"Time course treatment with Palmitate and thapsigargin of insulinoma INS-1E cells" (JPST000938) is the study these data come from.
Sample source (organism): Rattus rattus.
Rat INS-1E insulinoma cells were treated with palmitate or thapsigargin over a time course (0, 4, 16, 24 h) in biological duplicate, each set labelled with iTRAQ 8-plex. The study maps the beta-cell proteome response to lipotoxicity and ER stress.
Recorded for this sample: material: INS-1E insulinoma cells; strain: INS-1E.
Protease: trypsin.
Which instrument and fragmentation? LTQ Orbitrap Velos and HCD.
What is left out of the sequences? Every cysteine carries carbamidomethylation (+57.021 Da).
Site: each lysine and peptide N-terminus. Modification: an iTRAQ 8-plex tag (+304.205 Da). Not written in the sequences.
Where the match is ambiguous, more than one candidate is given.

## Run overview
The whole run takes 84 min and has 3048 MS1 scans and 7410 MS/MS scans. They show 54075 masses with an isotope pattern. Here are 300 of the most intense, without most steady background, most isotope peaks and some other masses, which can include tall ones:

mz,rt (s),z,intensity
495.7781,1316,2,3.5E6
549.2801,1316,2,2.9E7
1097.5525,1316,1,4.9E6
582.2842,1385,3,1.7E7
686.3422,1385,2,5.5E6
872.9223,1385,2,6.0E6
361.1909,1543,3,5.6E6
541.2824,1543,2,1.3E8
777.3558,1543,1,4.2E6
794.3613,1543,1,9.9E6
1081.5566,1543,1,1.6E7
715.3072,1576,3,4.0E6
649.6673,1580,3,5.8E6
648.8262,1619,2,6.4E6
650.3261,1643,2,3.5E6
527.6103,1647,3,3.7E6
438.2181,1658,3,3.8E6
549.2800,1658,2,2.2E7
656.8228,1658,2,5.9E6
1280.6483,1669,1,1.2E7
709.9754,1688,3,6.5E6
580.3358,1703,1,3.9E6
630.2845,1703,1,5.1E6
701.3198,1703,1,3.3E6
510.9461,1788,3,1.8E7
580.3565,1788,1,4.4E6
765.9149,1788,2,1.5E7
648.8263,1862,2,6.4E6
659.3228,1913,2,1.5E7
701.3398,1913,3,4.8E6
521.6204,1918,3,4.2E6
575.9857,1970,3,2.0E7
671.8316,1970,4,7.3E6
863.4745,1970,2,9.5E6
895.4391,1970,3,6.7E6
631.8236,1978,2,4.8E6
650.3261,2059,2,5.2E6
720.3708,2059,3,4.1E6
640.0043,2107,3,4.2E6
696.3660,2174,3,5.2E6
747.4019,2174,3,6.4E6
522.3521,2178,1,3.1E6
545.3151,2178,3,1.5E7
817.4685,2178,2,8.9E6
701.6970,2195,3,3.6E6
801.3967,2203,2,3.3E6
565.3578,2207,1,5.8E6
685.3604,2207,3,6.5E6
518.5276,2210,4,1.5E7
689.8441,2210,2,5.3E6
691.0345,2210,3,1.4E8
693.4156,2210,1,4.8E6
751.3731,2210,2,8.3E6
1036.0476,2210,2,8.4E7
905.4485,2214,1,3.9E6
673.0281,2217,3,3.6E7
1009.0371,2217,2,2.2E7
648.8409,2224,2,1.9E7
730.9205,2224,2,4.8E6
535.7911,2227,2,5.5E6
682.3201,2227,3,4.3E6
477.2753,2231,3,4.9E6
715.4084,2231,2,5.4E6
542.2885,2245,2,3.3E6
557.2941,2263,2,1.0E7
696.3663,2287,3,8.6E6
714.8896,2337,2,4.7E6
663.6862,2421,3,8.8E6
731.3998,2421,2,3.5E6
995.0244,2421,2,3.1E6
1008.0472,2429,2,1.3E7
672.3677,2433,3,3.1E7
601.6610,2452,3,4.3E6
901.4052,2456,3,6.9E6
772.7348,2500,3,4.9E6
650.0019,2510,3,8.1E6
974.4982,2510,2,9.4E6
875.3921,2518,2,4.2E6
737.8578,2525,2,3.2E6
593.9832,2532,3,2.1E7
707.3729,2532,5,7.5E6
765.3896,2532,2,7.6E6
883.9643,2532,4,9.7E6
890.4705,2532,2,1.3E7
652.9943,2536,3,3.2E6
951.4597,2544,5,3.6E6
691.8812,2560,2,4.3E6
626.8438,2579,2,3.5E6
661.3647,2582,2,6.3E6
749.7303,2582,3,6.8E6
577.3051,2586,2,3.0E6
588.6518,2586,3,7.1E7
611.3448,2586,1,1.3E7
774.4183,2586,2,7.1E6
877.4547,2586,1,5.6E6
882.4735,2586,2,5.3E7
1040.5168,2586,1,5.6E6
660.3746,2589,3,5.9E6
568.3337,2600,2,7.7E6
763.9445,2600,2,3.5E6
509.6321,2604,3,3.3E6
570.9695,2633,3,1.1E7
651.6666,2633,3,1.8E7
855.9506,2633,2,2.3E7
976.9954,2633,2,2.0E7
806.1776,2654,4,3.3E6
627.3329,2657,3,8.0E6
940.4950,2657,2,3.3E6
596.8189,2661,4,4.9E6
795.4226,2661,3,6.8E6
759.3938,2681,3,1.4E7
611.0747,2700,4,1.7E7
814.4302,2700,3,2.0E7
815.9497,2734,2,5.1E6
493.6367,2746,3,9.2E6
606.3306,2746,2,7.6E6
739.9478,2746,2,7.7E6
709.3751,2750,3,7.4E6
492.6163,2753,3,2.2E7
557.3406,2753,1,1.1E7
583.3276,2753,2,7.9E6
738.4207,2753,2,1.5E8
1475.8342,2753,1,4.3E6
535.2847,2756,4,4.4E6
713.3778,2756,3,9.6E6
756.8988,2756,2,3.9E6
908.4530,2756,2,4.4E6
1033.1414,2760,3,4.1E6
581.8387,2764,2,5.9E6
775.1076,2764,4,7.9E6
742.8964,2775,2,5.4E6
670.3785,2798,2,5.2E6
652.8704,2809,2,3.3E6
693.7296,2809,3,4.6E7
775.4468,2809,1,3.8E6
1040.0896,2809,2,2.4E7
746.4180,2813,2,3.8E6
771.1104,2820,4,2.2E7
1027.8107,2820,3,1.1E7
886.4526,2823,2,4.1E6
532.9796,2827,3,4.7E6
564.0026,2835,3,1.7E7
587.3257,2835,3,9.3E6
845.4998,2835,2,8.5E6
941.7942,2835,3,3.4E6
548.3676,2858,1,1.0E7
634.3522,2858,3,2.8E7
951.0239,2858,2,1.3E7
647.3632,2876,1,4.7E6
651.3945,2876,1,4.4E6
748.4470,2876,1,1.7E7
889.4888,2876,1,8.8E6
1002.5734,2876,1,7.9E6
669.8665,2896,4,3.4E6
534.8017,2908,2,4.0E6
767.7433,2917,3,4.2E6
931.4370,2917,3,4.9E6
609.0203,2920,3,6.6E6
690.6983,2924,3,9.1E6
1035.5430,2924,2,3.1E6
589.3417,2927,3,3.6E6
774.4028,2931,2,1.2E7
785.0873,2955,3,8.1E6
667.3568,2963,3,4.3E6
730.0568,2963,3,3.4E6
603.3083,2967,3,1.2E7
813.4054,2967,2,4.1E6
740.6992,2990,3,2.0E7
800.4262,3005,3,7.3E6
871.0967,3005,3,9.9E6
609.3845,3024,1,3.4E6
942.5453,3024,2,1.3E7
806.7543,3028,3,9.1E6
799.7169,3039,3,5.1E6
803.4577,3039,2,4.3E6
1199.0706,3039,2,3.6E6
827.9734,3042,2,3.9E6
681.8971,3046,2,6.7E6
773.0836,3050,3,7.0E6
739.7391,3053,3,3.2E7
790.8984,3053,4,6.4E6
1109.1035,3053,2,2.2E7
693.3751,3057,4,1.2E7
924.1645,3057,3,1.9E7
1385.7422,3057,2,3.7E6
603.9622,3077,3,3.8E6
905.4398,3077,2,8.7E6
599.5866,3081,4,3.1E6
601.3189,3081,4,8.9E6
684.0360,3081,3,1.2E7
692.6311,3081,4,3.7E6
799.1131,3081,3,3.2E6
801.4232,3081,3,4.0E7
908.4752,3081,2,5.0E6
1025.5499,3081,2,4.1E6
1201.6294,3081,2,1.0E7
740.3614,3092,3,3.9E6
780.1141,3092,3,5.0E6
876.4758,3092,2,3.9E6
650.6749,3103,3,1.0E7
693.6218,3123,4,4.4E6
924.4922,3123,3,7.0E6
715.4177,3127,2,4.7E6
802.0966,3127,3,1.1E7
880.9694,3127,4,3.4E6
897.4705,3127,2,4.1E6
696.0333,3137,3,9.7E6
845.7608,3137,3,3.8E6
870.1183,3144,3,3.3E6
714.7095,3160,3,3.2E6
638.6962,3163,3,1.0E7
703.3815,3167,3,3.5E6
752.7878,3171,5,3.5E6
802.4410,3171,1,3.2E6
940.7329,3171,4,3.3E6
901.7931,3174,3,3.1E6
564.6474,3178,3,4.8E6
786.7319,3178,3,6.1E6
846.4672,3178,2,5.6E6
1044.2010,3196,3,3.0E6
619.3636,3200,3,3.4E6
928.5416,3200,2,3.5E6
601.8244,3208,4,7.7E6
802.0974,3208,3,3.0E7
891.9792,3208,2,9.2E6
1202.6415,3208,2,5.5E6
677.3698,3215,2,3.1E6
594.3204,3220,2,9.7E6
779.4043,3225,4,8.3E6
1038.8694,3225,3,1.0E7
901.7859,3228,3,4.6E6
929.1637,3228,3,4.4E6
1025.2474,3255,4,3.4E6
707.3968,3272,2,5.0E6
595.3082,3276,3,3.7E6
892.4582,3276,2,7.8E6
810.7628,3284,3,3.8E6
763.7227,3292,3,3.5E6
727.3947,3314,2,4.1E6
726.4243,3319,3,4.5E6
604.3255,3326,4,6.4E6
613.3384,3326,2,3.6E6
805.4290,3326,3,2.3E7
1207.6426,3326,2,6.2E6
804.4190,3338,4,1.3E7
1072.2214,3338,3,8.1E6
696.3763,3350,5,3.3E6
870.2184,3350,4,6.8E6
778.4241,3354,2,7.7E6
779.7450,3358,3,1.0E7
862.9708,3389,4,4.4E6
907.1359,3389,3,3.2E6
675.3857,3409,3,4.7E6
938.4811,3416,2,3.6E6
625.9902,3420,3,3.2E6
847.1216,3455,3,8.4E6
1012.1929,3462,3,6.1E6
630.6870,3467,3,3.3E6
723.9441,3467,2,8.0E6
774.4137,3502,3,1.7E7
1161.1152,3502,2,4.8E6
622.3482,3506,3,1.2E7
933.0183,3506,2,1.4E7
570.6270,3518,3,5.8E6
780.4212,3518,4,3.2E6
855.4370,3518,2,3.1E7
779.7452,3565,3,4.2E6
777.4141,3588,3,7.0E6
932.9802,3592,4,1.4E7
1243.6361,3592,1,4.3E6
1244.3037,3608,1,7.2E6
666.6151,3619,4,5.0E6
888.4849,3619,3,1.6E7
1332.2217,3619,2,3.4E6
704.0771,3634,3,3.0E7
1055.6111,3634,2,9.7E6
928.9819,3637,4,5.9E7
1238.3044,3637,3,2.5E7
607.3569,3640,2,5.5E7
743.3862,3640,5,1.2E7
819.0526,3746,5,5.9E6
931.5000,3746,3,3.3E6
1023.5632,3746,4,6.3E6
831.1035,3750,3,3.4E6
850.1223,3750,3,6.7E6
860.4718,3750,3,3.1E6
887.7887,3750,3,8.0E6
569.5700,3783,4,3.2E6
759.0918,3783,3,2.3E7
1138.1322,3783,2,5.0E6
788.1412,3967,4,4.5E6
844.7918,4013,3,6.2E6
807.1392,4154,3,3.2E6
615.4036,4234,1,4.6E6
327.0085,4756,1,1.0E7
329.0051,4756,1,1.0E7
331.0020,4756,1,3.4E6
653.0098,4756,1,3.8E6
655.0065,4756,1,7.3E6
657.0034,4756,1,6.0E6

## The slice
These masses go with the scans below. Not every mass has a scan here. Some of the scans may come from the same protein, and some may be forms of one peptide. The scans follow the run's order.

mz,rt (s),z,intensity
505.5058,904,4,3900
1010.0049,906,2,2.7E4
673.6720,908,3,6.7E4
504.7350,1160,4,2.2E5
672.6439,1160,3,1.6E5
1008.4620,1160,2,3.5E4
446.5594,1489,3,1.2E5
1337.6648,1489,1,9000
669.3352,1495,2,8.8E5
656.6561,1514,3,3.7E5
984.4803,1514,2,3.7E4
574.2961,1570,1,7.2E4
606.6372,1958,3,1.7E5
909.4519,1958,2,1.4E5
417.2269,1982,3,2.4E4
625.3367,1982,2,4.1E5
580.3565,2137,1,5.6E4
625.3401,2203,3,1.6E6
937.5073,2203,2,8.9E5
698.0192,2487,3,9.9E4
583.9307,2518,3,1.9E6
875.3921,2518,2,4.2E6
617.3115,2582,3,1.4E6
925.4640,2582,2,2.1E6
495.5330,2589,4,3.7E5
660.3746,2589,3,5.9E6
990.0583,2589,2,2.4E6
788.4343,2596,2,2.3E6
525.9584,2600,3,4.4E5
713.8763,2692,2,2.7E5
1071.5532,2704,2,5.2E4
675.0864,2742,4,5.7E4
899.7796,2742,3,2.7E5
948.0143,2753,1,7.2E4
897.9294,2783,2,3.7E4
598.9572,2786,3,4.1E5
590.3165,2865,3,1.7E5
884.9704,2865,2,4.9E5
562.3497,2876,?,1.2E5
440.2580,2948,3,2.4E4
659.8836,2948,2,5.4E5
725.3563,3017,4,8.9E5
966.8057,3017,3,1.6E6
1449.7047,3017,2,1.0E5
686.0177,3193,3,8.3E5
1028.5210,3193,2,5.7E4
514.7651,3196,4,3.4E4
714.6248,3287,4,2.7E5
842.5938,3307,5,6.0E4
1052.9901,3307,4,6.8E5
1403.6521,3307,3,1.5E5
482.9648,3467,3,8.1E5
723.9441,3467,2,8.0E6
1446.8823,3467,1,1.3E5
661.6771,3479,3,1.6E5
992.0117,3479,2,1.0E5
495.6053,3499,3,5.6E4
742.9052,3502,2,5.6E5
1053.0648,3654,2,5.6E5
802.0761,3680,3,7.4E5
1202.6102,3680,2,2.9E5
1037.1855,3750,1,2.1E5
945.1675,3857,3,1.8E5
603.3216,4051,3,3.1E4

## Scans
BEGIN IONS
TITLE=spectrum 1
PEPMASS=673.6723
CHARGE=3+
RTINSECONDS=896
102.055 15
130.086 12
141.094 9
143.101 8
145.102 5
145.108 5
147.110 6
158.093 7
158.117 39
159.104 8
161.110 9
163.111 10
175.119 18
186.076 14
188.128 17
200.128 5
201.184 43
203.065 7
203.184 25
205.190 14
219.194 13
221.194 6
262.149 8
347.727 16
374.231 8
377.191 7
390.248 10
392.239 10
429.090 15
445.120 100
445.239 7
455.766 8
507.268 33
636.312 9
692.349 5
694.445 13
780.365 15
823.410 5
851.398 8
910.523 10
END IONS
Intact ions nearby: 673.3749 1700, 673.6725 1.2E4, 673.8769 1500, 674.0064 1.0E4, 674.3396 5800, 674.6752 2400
Ions assigned: E immonium (102.055), y1-NH3 (158.093), y1 (175.119), y2 (262.149), y3++ (347.727), b1 (392.239), y5++ (455.766), b2 (507.268), b3 (636.312), y10++ (692.349), y3 (694.445), b5 (780.365), a6 (823.410), b6 (851.398), y5 (910.523)
Putative peptide: SDESGAEETDKSR (high)

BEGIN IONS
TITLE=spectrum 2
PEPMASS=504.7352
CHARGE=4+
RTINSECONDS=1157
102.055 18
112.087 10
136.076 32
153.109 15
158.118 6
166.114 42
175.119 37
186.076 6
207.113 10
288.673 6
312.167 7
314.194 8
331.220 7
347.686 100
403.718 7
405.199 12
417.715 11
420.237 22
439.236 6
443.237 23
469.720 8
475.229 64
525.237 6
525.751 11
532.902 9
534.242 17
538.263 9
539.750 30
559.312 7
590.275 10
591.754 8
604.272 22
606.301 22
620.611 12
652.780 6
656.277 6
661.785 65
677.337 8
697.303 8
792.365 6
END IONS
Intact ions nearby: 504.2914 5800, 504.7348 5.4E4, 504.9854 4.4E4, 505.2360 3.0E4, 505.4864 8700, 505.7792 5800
Ions assigned: E immonium (102.055), R-NH3 immonium (112.087), Y immonium (136.076), y2++ (166.114), y1 (175.119), b2++ (288.673), y4++ (312.167), y2-NH3 (314.194), y2 (331.220), y5++ (347.686), y6++ (405.199), b4++ (417.715), b1 (420.237), y3-NH3 (443.237), y7++ (469.720), b5++ (475.229), y8-H2O++ (525.237), y12+++ (532.902), y8++ (534.242), b6++ (539.750), b2-NH3 (559.312), y9++ (591.754), b7++ (604.272), y4-NH3 (606.301), b8-H2O++ (652.780), y10++ (656.277), b8++ (661.785), y5-NH3 (677.337), b9++ (697.303), y6-NH3 (792.365)
Putative peptide: DREEDEEDAYERR (high)

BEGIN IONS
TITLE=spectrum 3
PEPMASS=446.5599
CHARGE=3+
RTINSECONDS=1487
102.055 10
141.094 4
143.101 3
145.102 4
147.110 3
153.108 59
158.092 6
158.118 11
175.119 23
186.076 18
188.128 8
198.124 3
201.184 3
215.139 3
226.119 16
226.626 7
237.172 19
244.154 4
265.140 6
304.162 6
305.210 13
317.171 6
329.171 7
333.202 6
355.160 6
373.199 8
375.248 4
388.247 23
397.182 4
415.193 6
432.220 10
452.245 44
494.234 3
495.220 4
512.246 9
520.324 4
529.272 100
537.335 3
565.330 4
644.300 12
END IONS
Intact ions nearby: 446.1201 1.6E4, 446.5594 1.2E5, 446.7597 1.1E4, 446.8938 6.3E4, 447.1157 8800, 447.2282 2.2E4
Ions assigned: E immonium (102.055), y1-NH3 (158.092), y1 (175.119), internal-PQ-CO (198.124), internal-PQ (226.119), y4++ (265.140), y2 (304.162), intact tag (305.210), internal-PQE (355.160), y3-NH3 (415.193), y3 (432.220), b1 (452.245), y4-NH3 (512.246), y4 (529.272), a2 (537.335), b2 (565.330), y5 (644.300)
Putative peptide: M(ox)LEDPQER (high)

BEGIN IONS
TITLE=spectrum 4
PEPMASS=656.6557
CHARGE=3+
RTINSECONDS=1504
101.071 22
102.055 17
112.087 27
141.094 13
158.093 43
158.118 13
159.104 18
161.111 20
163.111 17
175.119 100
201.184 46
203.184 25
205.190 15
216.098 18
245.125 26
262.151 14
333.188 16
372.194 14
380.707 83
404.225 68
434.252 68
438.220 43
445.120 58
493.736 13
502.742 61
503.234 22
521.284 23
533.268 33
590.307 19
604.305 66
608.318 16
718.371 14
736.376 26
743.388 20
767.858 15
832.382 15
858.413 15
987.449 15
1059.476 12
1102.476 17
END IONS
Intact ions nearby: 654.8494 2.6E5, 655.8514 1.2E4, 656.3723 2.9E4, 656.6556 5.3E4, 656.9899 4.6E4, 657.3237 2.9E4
Ions assigned: Q immonium (101.071), E immonium (102.055), R-NH3 immonium (112.087), y1-NH3 (158.093), y1 (175.119), internal-SQ (216.098), y2-NH3 (245.125), y2 (262.151), y3 (333.188), y7-NH3++ (372.194), y7++ (380.707), y4 (404.225), b1 (434.252), y8++ (438.220), y9-H2O++ (493.736), y9++ (502.742), b2 (521.284), y5 (533.268), b3-H2O (590.307), y6 (604.305), b3 (608.318), b4 (736.376), y14++ (767.858), y8-NH3 (858.413), y9-NH3 (987.449), y10-NH3 (1102.476)
Putative peptide: ESSQLDEDRAEAASR (high)

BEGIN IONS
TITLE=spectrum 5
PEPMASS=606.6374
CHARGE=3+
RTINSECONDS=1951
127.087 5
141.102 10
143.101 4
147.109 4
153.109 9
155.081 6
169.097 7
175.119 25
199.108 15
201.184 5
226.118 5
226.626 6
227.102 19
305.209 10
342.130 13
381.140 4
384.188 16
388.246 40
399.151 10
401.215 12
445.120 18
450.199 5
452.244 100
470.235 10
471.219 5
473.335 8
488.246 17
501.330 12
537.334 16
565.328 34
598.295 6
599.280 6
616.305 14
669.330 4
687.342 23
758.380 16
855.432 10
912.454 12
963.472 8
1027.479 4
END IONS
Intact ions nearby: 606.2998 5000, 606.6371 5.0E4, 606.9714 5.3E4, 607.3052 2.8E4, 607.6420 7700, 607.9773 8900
Ions assigned: internal-GP-CO (127.087), internal-PA-CO (141.102), internal-GP (155.081), internal-PA (169.097), y1 (175.119), internal-PE-CO (199.108), internal-GPA (226.118), internal-PE (227.102), intact tag (305.209), internal-PED (342.130), y3-NH3 (384.188), internal-PEDG (399.151), y3 (401.215), b1 (452.244), y4-H2O (470.235), y4-NH3 (471.219), y4 (488.246), b2-CH4SO (501.330), a2 (537.334), b2 (565.328), y5-H2O (598.295), y5-NH3 (599.280), y5 (616.305), y6-H2O (669.330), y6 (687.342), y7 (758.380), y8 (855.432), y9 (912.454), b6 (963.472), y10 (1027.479)
Putative peptide: M(ox)IPEDGPAAQSPER (high)

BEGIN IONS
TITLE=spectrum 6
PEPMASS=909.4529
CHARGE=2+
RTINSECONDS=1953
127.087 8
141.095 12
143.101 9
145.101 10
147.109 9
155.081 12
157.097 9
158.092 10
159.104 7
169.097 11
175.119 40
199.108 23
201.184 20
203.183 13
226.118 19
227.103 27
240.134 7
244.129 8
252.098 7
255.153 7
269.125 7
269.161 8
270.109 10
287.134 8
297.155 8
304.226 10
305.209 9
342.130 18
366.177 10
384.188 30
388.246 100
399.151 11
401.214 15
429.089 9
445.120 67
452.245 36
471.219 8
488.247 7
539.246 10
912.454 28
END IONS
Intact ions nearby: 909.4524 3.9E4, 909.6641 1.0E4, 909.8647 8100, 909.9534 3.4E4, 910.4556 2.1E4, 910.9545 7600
The same neutral mass as scan 5, in a different charge state and at about the same time. The peaks in common include that scan's b1, y1, y3, y4 and y9.
Ions assigned: y1-NH3 (158.092), y1 (175.119), internal-GPA (226.118), internal-PAA (240.134), internal-DGP (270.109), y2-NH3 (287.134), internal-GPAA (297.155), intact tag (305.209), internal-PED (342.130), y3-NH3 (384.188), internal-PEDG (399.151), y3 (401.214), b1 (452.245), y4-NH3 (471.219), y4 (488.247), y9 (912.454)
Putative peptide: M(ox)IPEDGPAAQSPER (fairly high)

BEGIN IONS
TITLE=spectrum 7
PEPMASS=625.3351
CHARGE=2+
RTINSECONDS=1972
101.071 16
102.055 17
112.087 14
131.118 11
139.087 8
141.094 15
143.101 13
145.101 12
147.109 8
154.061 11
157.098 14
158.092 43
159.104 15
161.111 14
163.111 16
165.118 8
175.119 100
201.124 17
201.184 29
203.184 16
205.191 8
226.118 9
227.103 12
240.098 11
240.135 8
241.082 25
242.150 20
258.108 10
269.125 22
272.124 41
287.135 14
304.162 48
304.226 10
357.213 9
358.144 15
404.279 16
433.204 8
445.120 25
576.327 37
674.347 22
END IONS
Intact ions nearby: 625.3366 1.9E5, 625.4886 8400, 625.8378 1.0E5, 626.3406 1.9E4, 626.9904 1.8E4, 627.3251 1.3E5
Ions assigned: Q immonium (101.071), E immonium (102.055), R-NH3 immonium (112.087), y1-NH3 (158.092), y1 (175.119), internal-QE-H2O (240.098), internal-LQ (242.150), internal-QE (258.108), y2-NH3 (287.135), y2 (304.162), b1 (404.279), y3 (433.204), b3 (576.327), y5 (674.347)
Putative peptide: VGDLQEER (high)

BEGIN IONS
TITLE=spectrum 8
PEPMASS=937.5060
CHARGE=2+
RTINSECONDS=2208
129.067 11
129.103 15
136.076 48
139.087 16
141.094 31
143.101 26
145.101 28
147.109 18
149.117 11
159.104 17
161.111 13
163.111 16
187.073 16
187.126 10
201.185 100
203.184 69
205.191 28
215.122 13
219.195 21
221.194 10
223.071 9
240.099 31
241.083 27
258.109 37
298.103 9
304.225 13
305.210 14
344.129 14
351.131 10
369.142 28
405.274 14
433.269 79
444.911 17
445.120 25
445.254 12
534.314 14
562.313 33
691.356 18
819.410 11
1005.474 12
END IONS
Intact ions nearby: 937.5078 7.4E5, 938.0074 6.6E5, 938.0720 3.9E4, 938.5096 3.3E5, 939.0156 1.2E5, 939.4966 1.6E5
Ions assigned: Y immonium (136.076), internal-ADA (258.109), intact tag (305.210), a1 (405.274), b1 (433.269), a2 (534.314), b2 (562.313), b3 (691.356), b4 (819.410), b6 (1005.474)
Putative peptide: QEEQADAALYK (high)

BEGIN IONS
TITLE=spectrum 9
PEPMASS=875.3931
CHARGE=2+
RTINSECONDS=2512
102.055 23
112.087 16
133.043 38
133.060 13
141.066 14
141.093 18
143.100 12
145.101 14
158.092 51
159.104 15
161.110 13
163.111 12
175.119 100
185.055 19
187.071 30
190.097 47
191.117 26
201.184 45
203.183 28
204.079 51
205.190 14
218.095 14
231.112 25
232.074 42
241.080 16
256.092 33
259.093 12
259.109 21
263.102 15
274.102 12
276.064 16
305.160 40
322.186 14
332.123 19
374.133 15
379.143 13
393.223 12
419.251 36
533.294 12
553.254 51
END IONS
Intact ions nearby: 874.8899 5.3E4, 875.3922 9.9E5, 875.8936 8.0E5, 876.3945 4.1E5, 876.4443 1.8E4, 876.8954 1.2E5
Ions assigned: E immonium (102.055), R-NH3 immonium (112.087), C(cam) immonium (133.043), y1-NH3 (158.092), y1 (175.119), internal-SGE-H2O (256.092), internal-SGE (274.102), y2-NH3 (305.160), y2 (322.186), internal-CAF (379.143), y3 (393.223), b1 (419.251), b2 (533.294), y4 (553.254)
Putative peptide: NNSGEEFDCAFR (high)

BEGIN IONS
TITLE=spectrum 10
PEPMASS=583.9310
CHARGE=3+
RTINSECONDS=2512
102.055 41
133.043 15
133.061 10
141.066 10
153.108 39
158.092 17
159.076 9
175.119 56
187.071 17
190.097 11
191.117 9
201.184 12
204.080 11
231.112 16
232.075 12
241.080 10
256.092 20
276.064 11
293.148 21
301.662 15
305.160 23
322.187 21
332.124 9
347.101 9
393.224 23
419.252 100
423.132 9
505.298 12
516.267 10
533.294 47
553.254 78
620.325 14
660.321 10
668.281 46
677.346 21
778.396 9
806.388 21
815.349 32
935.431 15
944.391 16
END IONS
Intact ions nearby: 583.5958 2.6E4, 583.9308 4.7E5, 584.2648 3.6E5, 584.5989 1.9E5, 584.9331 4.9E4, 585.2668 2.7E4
The same neutral mass as scan 9, at another charge and at about the same time. The peaks in common include that scan's b1, b2, y1, y2, y3 and y4.
Ions assigned: E immonium (102.055), C(cam) immonium (133.043), y1-NH3 (158.092), internal-GE-CO (159.076), y1 (175.119), internal-GE (187.071), internal-CA-CO (204.080), internal-CA (232.075), internal-DC (276.064), y2-NH3 (305.160), y2 (322.187), internal-DCA (347.101), y3 (393.224), b1 (419.252), internal-FDC (423.132), a2 (505.298), b2-NH3 (516.267), b2 (533.294), y4 (553.254), b3 (620.325), b4-NH3 (660.321), y5 (668.281), b4 (677.346), a5 (778.396), b5 (806.388), y6 (815.349), b6 (935.431), y7 (944.391)
Putative peptide: NNSGEEFDCAFR (high)

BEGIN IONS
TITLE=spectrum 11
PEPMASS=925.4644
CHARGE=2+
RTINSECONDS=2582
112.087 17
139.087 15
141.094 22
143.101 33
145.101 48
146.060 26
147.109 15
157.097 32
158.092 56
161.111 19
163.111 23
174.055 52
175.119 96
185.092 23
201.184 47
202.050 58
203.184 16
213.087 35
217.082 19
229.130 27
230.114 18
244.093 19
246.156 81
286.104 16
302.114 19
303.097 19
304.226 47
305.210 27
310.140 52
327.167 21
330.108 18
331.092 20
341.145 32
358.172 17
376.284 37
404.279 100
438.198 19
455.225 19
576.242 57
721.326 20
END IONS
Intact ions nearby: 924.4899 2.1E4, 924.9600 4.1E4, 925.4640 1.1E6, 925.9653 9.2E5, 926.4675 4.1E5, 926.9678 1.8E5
Ions assigned: R-NH3 immonium (112.087), y1-NH3 (158.092), y1 (175.119), y2-NH3 (229.130), y2 (246.156), intact tag (305.210), internal-PPD (310.140), internal-PDQ (341.145), y3-NH3 (358.172), a1 (376.284), b1 (404.279), internal-PPDQ (438.198), y4-NH3 (576.242), y5 (721.326)
Putative peptide: VISESPPDQW(diox)EAR (low)

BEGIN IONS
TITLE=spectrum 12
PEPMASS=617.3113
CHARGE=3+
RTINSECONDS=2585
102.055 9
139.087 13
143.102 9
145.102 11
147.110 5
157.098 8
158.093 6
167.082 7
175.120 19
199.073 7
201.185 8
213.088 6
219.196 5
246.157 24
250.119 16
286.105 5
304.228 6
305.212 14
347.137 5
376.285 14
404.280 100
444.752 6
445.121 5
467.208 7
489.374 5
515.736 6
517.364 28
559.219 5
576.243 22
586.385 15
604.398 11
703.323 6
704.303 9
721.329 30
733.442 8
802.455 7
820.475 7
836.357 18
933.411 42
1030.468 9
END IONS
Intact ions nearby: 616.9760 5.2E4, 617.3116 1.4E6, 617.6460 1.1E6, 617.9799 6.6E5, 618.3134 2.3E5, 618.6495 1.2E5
Ions assigned: E immonium (102.055), y1-NH3 (158.093), y1 (175.120), internal-PD (213.088), y2 (246.157), intact tag (305.212), internal-QW(diox) (347.137), a1 (376.285), b1 (404.280), y7++ (467.208), a2 (489.374), y8++ (515.736), b2 (517.364), internal-PDQW(diox) (559.219), y4-NH3 (576.243), b3-H2O (586.385), b3 (604.398), y5-H2O (703.323), y5-NH3 (704.303), y5 (721.329), b4 (733.442), b5 (820.475), y6 (836.357), y7 (933.411), y8 (1030.468)
Putative peptide: VISESPPDQW(diox)EAR (fairly high)

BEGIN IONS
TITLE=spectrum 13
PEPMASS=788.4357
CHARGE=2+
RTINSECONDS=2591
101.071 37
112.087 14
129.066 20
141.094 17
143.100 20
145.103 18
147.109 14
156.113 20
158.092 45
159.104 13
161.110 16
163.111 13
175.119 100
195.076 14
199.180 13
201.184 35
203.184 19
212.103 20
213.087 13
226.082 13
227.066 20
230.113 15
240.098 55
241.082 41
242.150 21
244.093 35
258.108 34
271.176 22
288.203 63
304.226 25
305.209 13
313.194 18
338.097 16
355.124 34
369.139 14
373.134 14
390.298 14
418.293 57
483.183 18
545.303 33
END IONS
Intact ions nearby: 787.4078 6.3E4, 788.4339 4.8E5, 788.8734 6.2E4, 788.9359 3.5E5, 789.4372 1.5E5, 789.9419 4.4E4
Ions assigned: Q immonium (101.071), R-NH3 immonium (112.087), y1-NH3 (158.092), y1 (175.119), y2-NH3 (271.176), y2 (288.203), intact tag (305.209), internal-EQD-H2O (355.124), internal-EQD (373.134), a1 (390.298), b1 (418.293), y4 (545.303)
Putative peptide: LLQEQDQELR (fairly high)

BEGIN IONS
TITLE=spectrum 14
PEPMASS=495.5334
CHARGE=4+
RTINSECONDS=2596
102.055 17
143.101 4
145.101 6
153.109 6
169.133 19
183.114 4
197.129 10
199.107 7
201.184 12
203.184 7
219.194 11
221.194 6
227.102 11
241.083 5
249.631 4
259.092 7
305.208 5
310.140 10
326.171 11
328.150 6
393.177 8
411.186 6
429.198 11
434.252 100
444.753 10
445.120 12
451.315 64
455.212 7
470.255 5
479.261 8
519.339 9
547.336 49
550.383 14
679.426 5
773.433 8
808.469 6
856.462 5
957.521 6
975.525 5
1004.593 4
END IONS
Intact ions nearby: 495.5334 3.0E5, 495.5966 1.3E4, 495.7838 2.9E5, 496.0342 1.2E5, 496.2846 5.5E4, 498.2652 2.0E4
Ions assigned: E immonium (102.055), internal-PV-CO (169.133), internal-PV (197.129), internal-TP (199.107), internal-PE (227.102), internal-EE-H2O (241.083), internal-EE (259.092), intact tag (305.208), internal-PET-H2O (310.140), internal-PVE (326.171), internal-PET (328.150), internal-PETT (429.198), b1 (434.252), y1 (451.315), internal-PVEE (455.212), a2 (519.339), b2 (547.336), y2 (550.383), y3 (679.426), b4 (773.433), y4 (808.469), b5-H2O (856.462), b6-H2O (957.521), b6 (975.525), y6 (1004.593)
Putative peptide: EIPETTPVEEVK (high)

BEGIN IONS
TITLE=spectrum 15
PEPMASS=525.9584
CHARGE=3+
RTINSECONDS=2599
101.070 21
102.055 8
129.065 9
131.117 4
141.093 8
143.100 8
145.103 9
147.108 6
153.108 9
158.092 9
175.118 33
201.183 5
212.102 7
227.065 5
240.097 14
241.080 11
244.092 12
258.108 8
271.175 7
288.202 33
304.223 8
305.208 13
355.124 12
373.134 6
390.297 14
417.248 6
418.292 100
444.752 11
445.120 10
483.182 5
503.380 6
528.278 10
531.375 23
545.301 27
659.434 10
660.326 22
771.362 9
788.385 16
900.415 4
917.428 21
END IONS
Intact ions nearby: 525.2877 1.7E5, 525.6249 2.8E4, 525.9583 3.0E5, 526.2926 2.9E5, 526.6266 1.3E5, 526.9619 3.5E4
Same neutral mass as scan 13, in a different charge state and at about the same time. Shared peaks include scan 13's b1, y1, y2 and y4.
Ions assigned: Q immonium (101.070), E immonium (102.055), y1-NH3 (158.092), y1 (175.118), internal-QE-H2O (240.097), internal-QD (244.092), internal-QE (258.108), y2-NH3 (271.175), y2 (288.202), intact tag (305.208), internal-EQD-H2O (355.124), internal-EQD (373.134), a1 (390.297), y3 (417.248), b1 (418.292), a2 (503.380), y4-NH3 (528.278), b2 (531.375), y4 (545.301), b3 (659.434), y5 (660.326), y6-NH3 (771.362), y6 (788.385), y7 (917.428)
Putative peptide: LLQEQDQELR (high)

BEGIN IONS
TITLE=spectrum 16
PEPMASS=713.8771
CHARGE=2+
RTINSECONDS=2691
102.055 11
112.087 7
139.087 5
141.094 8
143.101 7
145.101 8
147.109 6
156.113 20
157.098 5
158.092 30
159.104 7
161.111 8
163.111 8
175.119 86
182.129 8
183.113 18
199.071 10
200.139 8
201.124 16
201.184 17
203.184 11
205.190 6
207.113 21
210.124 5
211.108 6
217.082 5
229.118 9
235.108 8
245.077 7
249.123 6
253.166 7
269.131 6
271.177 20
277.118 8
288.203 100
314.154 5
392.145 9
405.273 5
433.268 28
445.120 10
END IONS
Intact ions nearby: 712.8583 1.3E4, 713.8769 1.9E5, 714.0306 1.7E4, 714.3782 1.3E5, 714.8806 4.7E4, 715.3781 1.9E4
Ions assigned: E immonium (102.055), R-NH3 immonium (112.087), y1-NH3 (158.092), y1 (175.119), internal-ES-H2O (199.071), internal-VE-CO (201.124), internal-SF-CO (207.113), internal-VE-H2O (211.108), internal-ES (217.082), internal-VE (229.118), internal-SF (235.108), internal-ED (245.077), internal-FE-CO (249.123), y2-NH3 (271.177), internal-FE (277.118), y2 (288.203), internal-FED (392.145), a1 (405.273), b1 (433.268)
Putative peptide: QVESFEDLR (fairly high)

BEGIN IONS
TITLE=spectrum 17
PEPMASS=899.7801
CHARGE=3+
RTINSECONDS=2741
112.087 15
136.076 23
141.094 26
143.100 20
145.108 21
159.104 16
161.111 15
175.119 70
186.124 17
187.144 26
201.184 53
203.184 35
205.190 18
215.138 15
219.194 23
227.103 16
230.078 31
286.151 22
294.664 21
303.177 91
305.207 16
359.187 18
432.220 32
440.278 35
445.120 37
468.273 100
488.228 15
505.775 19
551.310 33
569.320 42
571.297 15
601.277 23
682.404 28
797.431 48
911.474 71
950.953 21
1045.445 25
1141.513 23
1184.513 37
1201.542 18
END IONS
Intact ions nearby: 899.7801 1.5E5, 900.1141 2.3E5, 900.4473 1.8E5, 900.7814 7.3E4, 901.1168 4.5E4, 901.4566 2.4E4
Ions assigned: R-NH3 immonium (112.087), Y immonium (136.076), y1 (175.119), internal-TI-CO (187.144), internal-TI (215.138), internal-PE (227.103), internal-DN (230.078), y2-NH3 (286.151), y4++ (294.664), y2 (303.177), intact tag (305.207), y5++ (359.187), y3 (432.220), a1 (440.278), b1 (468.273), y7++ (488.228), b2-H2O (551.310), b2 (569.320), y4-NH3 (571.297), y9++ (601.277), b3 (682.404), b4 (797.431), b5 (911.474), y16++ (950.953), y9-NH3 (1184.513), y9 (1201.542)
Putative peptide: YTIDNVSSLAQPEEEEREQR (high)

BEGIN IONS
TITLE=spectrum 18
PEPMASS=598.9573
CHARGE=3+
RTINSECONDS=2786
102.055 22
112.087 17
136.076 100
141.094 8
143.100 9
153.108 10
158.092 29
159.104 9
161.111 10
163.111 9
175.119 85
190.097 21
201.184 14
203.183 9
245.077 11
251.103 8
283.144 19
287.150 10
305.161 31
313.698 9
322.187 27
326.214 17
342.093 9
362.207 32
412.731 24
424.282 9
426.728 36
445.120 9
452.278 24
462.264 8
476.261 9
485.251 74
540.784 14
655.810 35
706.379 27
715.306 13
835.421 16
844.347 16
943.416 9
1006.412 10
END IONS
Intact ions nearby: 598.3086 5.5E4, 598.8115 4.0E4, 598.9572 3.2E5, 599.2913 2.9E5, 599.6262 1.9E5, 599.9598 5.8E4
Ions assigned: E immonium (102.055), R-NH3 immonium (112.087), Y immonium (136.076), y1-NH3 (158.092), y1 (175.119), internal-DE (245.077), y2-NH3 (305.161), y2 (322.187), b3++ (362.207), a1 (424.282), b4++ (426.728), b1 (452.278), b5++ (476.261), y3 (485.251), b6++ (540.784), b8++ (655.810), b3-NH3 (706.379), y5 (715.306), b4-NH3 (835.421), y6 (844.347), y7 (943.416)
Putative peptide: FRDEVEDDYFR (high)

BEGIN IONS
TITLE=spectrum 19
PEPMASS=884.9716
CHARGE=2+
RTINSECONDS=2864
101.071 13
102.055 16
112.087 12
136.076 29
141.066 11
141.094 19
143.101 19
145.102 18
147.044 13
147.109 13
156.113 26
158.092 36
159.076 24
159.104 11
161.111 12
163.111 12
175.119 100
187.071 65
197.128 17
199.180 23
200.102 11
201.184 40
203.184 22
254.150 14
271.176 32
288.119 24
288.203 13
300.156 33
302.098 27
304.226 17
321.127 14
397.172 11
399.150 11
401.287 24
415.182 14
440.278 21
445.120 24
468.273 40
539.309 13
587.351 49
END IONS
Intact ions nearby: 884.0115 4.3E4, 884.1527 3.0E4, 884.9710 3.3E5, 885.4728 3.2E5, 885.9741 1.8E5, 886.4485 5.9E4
Ions assigned: Q immonium (101.071), E immonium (102.055), R-NH3 immonium (112.087), Y immonium (136.076), y1-NH3 (158.092), y1 (175.119), y2-NH3 (271.176), internal-TGE (288.119), y2 (288.203), internal-GEI (300.156), internal-DGE (302.098), y3 (401.287), internal-GEID (415.182), a1 (440.278), b1 (468.273), b2 (539.309), y5 (587.351)
Putative peptide: YAQTGEIDGELLR (high)

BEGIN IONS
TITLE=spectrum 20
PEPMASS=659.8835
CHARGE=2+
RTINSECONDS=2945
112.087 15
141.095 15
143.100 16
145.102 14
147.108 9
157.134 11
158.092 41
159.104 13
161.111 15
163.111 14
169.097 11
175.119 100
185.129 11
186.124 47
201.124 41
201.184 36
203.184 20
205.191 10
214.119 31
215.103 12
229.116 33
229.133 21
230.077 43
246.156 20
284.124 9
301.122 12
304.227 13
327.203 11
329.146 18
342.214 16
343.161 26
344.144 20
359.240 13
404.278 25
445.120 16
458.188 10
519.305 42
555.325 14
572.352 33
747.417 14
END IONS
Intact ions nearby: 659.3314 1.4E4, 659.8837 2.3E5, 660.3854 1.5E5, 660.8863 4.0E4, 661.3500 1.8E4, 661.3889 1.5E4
Ions assigned: R-NH3 immonium (112.087), y1-NH3 (158.092), y1 (175.119), y2-NH3 (229.133), y2 (246.156), internal-NVL (327.203), internal-DNV (329.146), y3-NH3 (342.214), internal-LDN (343.161), internal-DLD (344.144), y3 (359.240), b1 (404.278), internal-DLDN (458.188), b2 (519.305), y5-NH3 (555.325), y5 (572.352), b4 (747.417)
Putative peptide: VDLDNVLAR (high)

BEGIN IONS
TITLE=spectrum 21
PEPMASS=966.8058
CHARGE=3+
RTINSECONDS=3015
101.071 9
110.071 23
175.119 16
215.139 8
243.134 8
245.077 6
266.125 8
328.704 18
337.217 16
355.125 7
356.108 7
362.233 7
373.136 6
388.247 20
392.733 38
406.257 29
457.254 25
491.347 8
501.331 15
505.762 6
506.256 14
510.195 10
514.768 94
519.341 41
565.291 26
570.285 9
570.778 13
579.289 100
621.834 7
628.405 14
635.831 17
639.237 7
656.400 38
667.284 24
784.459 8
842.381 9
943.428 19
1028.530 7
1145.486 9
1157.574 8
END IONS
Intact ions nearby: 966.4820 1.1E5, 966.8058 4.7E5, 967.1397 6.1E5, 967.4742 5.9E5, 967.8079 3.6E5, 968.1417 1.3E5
Ions assigned: Q immonium (101.071), H immonium (110.071), y1 (175.119), internal-EL-CO (215.139), internal-EL (243.134), internal-ED (245.077), internal-HQ (266.125), b3++ (328.704), internal-QED-H2O (355.125), internal-QED (373.136), b4++ (392.733), b1 (406.257), b5++ (457.254), a2 (491.347), b2-H2O (501.331), b6-H2O++ (505.762), b6-NH3++ (506.256), internal-W(diox)YQ (510.195), b6++ (514.768), b2 (519.341), b7-H2O++ (570.285), b7-NH3++ (570.778), b7++ (579.289), a3 (628.405), b8++ (635.831), b3 (656.400), y4-NH3 (667.284), b4 (784.459), y6 (842.381), y7 (943.428), b6 (1028.530), y9 (1145.486), b7 (1157.574)
Putative peptide: TIHQEDELIEIQSDTGTW(diox)YQR (fairly high)

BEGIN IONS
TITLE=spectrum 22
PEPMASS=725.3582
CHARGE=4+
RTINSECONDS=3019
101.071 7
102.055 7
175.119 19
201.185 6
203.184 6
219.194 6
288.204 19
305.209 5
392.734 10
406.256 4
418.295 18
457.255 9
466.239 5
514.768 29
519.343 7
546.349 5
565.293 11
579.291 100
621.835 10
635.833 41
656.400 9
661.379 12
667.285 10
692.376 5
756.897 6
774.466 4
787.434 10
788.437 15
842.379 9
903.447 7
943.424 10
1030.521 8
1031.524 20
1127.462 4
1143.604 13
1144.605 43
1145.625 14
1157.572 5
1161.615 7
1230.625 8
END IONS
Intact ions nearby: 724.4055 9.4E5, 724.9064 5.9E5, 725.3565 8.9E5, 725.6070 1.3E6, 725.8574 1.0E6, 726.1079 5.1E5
The same neutral mass as scan 21, in a different charge state and at about the same time. Recurring here: that scan's b5++, b6++, b7, b7++, b8++, y1, y6 and y7.
Ions assigned: Q immonium (101.071), E immonium (102.055), y1 (175.119), intact tag (305.209), b4++ (392.734), b1 (406.256), b5++ (457.255), y3 (466.239), b6++ (514.768), b2 (519.343), b7++ (579.291), b8++ (635.833), b3 (656.400), y4-NH3 (667.285), b9++ (692.376), b10++ (756.897), y6 (842.379), y7 (943.424), b7 (1157.572)
Putative peptide: TIHQEDELIEIQSDTGTW(diox)YQR (fairly high)

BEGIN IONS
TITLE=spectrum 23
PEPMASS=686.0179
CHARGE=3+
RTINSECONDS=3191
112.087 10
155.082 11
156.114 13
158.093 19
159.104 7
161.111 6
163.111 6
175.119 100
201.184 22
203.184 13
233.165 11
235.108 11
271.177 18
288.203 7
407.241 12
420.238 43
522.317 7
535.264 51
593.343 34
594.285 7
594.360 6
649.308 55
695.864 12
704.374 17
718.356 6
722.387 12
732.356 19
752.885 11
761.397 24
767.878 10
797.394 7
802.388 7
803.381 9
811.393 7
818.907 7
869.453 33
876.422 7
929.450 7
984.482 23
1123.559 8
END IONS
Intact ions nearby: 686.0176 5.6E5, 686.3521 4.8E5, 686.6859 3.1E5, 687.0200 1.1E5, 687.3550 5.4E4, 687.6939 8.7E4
Ions assigned: R-NH3 immonium (112.087), internal-PG (155.082), y1-NH3 (158.093), y1 (175.119), internal-SF (235.108), y2-NH3 (271.177), y2 (288.203), b1 (420.238), b2 (535.264), y5 (593.343), b3 (649.308), y12-NH3++ (695.864), y12++ (704.374), y6 (722.387), b10++ (732.356), y13-NH3++ (752.885), y13++ (761.397), b11++ (767.878), b12-H2O++ (802.388), b5 (803.381), b12++ (811.393), y14++ (818.907), y7 (869.453), b13-NH3++ (876.422), y8 (984.482), y9-NH3 (1123.559)
Putative peptide: DDNPGLRDFEASFIR (high)

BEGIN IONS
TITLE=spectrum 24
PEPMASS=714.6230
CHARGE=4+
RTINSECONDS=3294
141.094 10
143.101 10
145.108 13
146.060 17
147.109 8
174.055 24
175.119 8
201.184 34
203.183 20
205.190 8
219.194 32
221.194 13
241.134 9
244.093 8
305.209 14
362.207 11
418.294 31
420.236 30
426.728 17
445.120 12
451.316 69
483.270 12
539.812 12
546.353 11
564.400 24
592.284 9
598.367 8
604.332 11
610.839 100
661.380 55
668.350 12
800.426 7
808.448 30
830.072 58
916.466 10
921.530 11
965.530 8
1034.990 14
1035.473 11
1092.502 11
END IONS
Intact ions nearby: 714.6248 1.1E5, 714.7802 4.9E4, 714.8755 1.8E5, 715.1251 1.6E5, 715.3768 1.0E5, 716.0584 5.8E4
Ions assigned: intact tag (305.209), b1 (418.294), y1 (451.316), b2 (546.353), y7++ (610.839), b3 (661.380), y8++ (668.350), b4 (808.448), b5 (921.530)
Putative peptide: IQDFLNQDELDPQCVERK (fairly high)

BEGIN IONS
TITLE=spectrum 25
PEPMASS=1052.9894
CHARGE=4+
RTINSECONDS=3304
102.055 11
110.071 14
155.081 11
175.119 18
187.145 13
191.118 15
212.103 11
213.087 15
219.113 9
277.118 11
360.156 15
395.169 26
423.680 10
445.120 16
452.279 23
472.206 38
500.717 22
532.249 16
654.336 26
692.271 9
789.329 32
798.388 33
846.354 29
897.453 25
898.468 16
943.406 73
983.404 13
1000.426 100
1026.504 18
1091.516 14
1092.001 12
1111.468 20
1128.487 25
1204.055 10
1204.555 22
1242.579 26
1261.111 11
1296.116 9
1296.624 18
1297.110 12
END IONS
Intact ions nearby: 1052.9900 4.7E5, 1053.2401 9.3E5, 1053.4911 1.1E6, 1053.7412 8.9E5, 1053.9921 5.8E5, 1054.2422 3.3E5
Ions assigned: E immonium (102.055), H immonium (110.071), internal-GP (155.081), y1 (175.119), internal-FA-CO (191.118), internal-PN (212.103), internal-FA (219.113), internal-FE (277.118), y6++ (395.169), y7++ (423.680), b1 (452.279), y8++ (472.206), y9++ (500.717), y4 (532.249), b3 (654.336), y5 (692.271), y6 (789.329), b5 (798.388), y7 (846.354), b6 (897.453), b6 M+1 (898.468), y8 (943.406), y9-NH3 (983.404), y9 (1000.426), b7 (1026.504), y10-NH3 (1111.468), y10 (1128.487), b20++ (1204.055), b20++ M+1 (1204.555), b9 (1242.579), b22++ (1296.116), b22++ M+1 (1296.624), b22++ M+2 (1297.110)
Putative peptide: FSDSGVESEPSSFATHPNPEIAFETLQGPGPCNNER (fairly high)

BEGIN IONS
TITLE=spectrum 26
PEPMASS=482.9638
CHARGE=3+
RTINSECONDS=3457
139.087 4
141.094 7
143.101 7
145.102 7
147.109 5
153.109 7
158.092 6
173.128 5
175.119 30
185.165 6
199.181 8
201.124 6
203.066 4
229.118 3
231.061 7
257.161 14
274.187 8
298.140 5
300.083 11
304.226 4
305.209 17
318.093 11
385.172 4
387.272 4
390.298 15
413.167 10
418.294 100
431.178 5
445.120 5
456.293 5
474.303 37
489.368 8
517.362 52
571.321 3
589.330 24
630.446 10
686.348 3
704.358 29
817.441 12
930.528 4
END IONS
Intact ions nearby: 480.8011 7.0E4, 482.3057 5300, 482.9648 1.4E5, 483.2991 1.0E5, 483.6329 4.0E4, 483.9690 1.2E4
Ions assigned: y1-NH3 (158.092), internal-SI-CO (173.128), y1 (175.119), internal-SI (201.124), internal-DS (203.066), internal-ID (229.118), internal-DD (231.061), y2-NH3 (257.161), y2 (274.187), internal-DDS-H2O (300.083), intact tag (305.209), internal-DDS (318.093), y3 (387.272), a1 (390.298), b1 (418.294), internal-IDDS (431.178), y4-H2O (456.293), y4 (474.303), a2 (489.368), b2 (517.362), y5-H2O (571.321), y5 (589.330), b3 (630.446), y6-H2O (686.348), y6 (704.358), y7 (817.441), y8 (930.528)
Putative peptide: IVLIDDSIVR (high)

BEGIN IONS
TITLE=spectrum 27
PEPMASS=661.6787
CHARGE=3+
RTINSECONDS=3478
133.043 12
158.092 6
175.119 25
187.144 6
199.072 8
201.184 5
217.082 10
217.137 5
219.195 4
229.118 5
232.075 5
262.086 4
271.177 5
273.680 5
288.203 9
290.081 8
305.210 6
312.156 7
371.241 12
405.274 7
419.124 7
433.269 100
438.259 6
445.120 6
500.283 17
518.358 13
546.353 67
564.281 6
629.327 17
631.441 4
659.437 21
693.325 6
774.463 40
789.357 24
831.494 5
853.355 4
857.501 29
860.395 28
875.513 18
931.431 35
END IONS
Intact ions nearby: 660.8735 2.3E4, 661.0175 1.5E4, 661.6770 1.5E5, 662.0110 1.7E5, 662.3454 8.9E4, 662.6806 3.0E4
Ions assigned: C(cam) immonium (133.043), y1-NH3 (158.092), y1 (175.119), internal-DT-H2O (199.072), internal-DT (217.082), internal-LD (229.118), internal-AC (232.075), internal-CE-CO (262.086), y2-NH3 (271.177), y2 (288.203), internal-CE (290.081), intact tag (305.210), y3-CH4SO (371.241), a1 (405.274), internal-CEE (419.124), b1 (433.269), y4-CH4SO (500.283), a2 (518.358), b2 (546.353), y4 (564.281), y5-CH4SO (629.327), a3 (631.441), b3 (659.437), y5 (693.325), b4 (774.463), y6-CH4SO (789.357), y6 (853.355), b5-H2O (857.501), y7-CH4SO (860.395), b5 (875.513), y8-CH4SO (931.431)
Putative peptide: QLLDTIAACEEM(ox)LR (high)

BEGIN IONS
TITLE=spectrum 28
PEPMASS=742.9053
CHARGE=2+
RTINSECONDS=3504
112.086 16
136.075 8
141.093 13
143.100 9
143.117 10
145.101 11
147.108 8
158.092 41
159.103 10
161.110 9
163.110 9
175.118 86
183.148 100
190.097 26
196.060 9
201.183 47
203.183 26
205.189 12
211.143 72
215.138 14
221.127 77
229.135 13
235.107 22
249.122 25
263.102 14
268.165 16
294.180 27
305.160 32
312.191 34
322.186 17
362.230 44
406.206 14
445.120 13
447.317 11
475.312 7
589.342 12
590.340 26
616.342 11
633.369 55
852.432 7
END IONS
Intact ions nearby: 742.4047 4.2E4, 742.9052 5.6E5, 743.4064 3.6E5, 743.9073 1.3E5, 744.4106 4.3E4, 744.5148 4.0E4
Ions assigned: R-NH3 immonium (112.086), y1-NH3 (158.092), y1 (175.118), internal-PLT-H2O (294.180), y2-NH3 (305.160), internal-PLT (312.191), y2 (322.186), b1 (362.230), y3-NH3 (406.206), a2 (447.317), b2 (475.312), b3 (590.340), y5-NH3 (616.342), y5 (633.369), b5 (852.432)
Putative peptide: GLDFDPLTFR (high)

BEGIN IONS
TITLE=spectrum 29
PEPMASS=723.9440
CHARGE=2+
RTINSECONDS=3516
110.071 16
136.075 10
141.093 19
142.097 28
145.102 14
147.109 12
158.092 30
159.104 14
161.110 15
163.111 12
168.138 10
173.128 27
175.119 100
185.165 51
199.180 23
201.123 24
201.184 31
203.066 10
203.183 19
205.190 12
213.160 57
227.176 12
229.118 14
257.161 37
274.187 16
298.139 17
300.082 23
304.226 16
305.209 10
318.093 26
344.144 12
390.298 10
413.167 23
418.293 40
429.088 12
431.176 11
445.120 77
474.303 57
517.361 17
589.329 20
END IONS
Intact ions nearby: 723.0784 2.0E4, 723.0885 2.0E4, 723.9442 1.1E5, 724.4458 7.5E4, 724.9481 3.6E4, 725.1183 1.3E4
The same neutral mass as scan 26, at another charge. Shared peaks include scan 26's b1, b2, y1, y2, y4 and y5.
Ions assigned: y1-NH3 (158.092), y1 (175.119), y2-NH3 (257.161), y2 (274.187), internal-DDS-H2O (300.082), intact tag (305.209), internal-DDS (318.093), internal-IDD (344.144), a1 (390.298), b1 (418.293), internal-IDDS (431.176), y4 (474.303), b2 (517.361), y5 (589.329)
Putative peptide: IVLIDDSIVR (high)

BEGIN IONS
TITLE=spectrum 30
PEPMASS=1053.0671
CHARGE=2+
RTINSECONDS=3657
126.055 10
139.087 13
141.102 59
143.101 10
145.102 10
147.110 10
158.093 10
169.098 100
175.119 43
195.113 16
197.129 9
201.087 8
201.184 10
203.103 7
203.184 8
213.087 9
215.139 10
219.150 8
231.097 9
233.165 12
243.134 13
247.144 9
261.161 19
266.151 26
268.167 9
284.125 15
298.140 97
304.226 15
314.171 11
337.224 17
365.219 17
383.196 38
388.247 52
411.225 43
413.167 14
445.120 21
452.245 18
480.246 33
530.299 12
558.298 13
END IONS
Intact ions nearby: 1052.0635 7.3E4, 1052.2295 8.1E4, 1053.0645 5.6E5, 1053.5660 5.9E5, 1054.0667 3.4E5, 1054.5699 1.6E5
Ions assigned: y1-NH3 (158.093), y1 (175.119), b1 (452.245), y9-H2O++ (530.299)
Putative peptide: M(ox)PPAVDPAELFVLTER (low)

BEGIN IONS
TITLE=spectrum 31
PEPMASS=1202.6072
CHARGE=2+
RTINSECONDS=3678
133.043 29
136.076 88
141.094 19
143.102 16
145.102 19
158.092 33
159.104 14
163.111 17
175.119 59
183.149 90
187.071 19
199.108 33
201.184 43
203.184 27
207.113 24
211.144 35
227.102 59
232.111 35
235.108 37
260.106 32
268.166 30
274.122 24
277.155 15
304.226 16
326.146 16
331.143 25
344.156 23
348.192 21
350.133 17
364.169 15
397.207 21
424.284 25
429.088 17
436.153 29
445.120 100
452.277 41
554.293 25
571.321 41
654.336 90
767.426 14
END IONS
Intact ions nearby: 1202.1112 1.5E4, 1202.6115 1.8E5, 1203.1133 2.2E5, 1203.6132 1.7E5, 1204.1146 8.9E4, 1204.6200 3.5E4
Ions assigned: C(cam) immonium (133.043), Y immonium (136.076), y1-NH3 (158.092), y1 (175.119), internal-PLG (268.166), internal-CVA (331.143), y3-NH3 (344.156), internal-IYA (348.192), internal-EPLG (397.207), a1 (424.284), b1 (452.277), y5-NH3 (554.293), y5 (571.321), b3 (654.336), b4 (767.426)
Putative peptide: FSDIYALCVAYPEPLGER (fairly high)

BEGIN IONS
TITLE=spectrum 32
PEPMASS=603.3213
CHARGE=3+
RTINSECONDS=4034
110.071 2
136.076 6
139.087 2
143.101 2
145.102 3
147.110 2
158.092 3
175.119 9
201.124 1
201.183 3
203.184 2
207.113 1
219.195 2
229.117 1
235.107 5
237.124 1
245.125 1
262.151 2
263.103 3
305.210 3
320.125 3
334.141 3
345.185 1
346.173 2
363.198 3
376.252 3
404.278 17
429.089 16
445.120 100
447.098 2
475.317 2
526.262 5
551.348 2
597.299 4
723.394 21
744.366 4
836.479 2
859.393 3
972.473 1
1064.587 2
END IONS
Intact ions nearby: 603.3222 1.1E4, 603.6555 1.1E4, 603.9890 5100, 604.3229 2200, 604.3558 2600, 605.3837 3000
Ions assigned: Y immonium (136.076), y1-NH3 (158.092), y1 (175.119), y2-NH3 (245.125), y2 (262.151), intact tag (305.210), internal-FGD (320.125), internal-DFA (334.141), y3-H2O (345.185), y3-NH3 (346.173), y3 (363.198), b1 (404.278), y4 (526.262), b2 (551.348), y5 (597.299), b4 (723.394), y6 (744.366), b5 (836.479), y7 (859.393), y8 (972.473), b7 (1064.587)
Putative peptide: VFGDILDFAYTSR (high)

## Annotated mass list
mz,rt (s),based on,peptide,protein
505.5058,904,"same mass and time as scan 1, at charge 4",SDESGAEETDKSR,Thoc2
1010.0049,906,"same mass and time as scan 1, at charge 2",SDESGAEETDKSR,Thoc2
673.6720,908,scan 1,SDESGAEETDKSR,Thoc2
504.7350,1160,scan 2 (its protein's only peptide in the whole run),DREEDEEDAYERR,Rbm25 (rests on one peptide)
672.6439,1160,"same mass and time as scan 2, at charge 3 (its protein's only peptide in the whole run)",DREEDEEDAYERR,Rbm25 (rests on one peptide)
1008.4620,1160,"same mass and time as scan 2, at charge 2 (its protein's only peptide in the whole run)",DREEDEEDAYERR,Rbm25 (rests on one peptide)
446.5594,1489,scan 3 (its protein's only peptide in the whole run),M(ox)LEDPQER,Ddx23 (rests on one peptide)
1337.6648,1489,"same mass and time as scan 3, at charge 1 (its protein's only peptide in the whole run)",M(ox)LEDPQER,Ddx23 (rests on one peptide)
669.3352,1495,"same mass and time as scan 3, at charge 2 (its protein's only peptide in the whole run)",M(ox)LEDPQER,Ddx23 (rests on one peptide)
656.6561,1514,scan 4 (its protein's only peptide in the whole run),ESSQLDEDRAEAASR,Atm (rests on one peptide)
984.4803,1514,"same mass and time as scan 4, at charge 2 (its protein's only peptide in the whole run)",ESSQLDEDRAEAASR,Atm (rests on one peptide)
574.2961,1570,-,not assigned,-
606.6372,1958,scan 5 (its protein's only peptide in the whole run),M(ox)IPEDGPAAQSPER,Ogdhl (rests on one peptide)
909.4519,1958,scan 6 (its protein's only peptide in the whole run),M(ox)IPEDGPAAQSPER,Ogdhl (rests on one peptide)
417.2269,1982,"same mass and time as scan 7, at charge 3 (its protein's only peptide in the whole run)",VGDLQEER,Acsf3 (rests on one peptide)
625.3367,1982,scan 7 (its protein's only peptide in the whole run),VGDLQEER,Acsf3 (rests on one peptide)
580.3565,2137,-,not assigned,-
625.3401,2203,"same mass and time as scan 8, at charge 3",QEEQADAALYK,Kit
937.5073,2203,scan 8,QEEQADAALYK,Kit
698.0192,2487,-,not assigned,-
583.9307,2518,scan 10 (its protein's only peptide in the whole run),NNSGEEFDCAFR,Nsun2 (rests on one peptide)
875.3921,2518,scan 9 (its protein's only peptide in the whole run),NNSGEEFDCAFR,Nsun2 (rests on one peptide)
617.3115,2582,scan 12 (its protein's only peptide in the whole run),VISESPPDQW(diox)EAR,Gcn1 (rests on one peptide)
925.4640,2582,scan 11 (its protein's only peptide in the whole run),VISESPPDQW(diox)EAR (only a guess),"Gcn1, if the peptide is right (rests on one peptide)"
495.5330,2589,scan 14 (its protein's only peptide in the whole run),EIPETTPVEEVK,Larp4 (rests on one peptide)
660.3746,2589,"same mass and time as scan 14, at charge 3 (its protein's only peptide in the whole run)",EIPETTPVEEVK,Larp4 (rests on one peptide)
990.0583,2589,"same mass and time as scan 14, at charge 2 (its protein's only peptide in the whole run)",EIPETTPVEEVK,Larp4 (rests on one peptide)
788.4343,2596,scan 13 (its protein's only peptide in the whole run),LLQEQDQELR,Prc1 (rests on one peptide)
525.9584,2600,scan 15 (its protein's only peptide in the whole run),LLQEQDQELR,Prc1 (rests on one peptide)
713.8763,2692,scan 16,QVESFEDLR,Thoc2
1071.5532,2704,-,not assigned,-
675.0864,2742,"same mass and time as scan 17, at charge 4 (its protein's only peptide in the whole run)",YTIDNVSSLAQPEEEEREQR,Mks1 (rests on one peptide)
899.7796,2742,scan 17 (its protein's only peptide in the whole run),YTIDNVSSLAQPEEEEREQR,Mks1 (rests on one peptide)
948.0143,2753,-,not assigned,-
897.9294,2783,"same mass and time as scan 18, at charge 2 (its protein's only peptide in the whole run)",FRDEVEDDYFR,Spock3 (rests on one peptide)
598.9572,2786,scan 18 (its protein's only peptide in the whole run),FRDEVEDDYFR,Spock3 (rests on one peptide)
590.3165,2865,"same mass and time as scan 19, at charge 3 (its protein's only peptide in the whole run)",YAQTGEIDGELLR,Mtcl3 (rests on one peptide)
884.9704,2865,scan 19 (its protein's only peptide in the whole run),YAQTGEIDGELLR,Mtcl3 (rests on one peptide)
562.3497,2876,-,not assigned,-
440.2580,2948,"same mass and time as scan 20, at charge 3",VDLDNVLAR,UPF0415 protein C7orf25 homolog (Q5M888)
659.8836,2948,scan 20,VDLDNVLAR,UPF0415 protein C7orf25 homolog (Q5M888)
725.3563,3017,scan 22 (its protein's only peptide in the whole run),TIHQEDELIEIQSDTGTW(diox)YQR,Sv2a (rests on one peptide)
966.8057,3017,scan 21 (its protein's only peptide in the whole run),TIHQEDELIEIQSDTGTW(diox)YQR,Sv2a (rests on one peptide)
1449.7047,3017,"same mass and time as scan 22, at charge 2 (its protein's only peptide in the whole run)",TIHQEDELIEIQSDTGTW(diox)YQR,Sv2a (rests on one peptide)
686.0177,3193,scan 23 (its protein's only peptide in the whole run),DDNPGLRDFEASFIR,Rcl1 (rests on one peptide)
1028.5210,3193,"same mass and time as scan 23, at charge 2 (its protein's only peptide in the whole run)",DDNPGLRDFEASFIR,Rcl1 (rests on one peptide)
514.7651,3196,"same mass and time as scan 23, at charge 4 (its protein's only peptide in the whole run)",DDNPGLRDFEASFIR,Rcl1 (rests on one peptide)
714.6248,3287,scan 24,IQDFLNQDELDPQCVERK,Abcc3
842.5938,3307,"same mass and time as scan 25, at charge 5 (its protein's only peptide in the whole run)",FSDSGVESEPSSFATHPNPEIAFETLQGPGPCNNER,Fam135a (rests on one peptide)
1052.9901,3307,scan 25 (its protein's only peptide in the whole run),FSDSGVESEPSSFATHPNPEIAFETLQGPGPCNNER,Fam135a (rests on one peptide)
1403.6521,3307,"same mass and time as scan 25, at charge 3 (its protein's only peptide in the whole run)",FSDSGVESEPSSFATHPNPEIAFETLQGPGPCNNER,Fam135a (rests on one peptide)
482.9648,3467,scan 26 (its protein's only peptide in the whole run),IVLIDDSIVR,Ppat (rests on one peptide)
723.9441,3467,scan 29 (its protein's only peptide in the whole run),IVLIDDSIVR,Ppat (rests on one peptide)
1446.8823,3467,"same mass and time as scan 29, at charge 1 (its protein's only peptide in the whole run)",IVLIDDSIVR,Ppat (rests on one peptide)
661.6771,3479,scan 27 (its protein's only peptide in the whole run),QLLDTIAACEEM(ox)LR,C5h1orf122 (rests on one peptide)
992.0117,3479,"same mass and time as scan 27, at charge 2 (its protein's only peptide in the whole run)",QLLDTIAACEEM(ox)LR,C5h1orf122 (rests on one peptide)
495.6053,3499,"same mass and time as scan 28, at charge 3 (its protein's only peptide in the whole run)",GLDFDPLTFR,Arhgap33 (rests on one peptide)
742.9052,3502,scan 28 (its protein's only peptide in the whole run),GLDFDPLTFR,Arhgap33 (rests on one peptide)
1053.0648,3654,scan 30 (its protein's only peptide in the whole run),M(ox)PPAVDPAELFVLTER (uncertain),"Mrps26, if the peptide is right (rests on one peptide)"
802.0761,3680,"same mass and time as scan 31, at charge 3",FSDIYALCVAYPEPLGER,Cul2
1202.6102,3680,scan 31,FSDIYALCVAYPEPLGER,Cul2
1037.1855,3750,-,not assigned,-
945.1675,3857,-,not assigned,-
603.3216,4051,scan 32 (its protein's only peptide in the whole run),VFGDILDFAYTSR,Patz1 (rests on one peptide)

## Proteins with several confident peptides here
- Scans 1 and 16: 2 peptides of THO complex subunit 2 (Thoc2, A0A0G2K8V3, Rattus norvegicus). These scans cover residues 420-428 and 1219-1231 of its 1621 residues.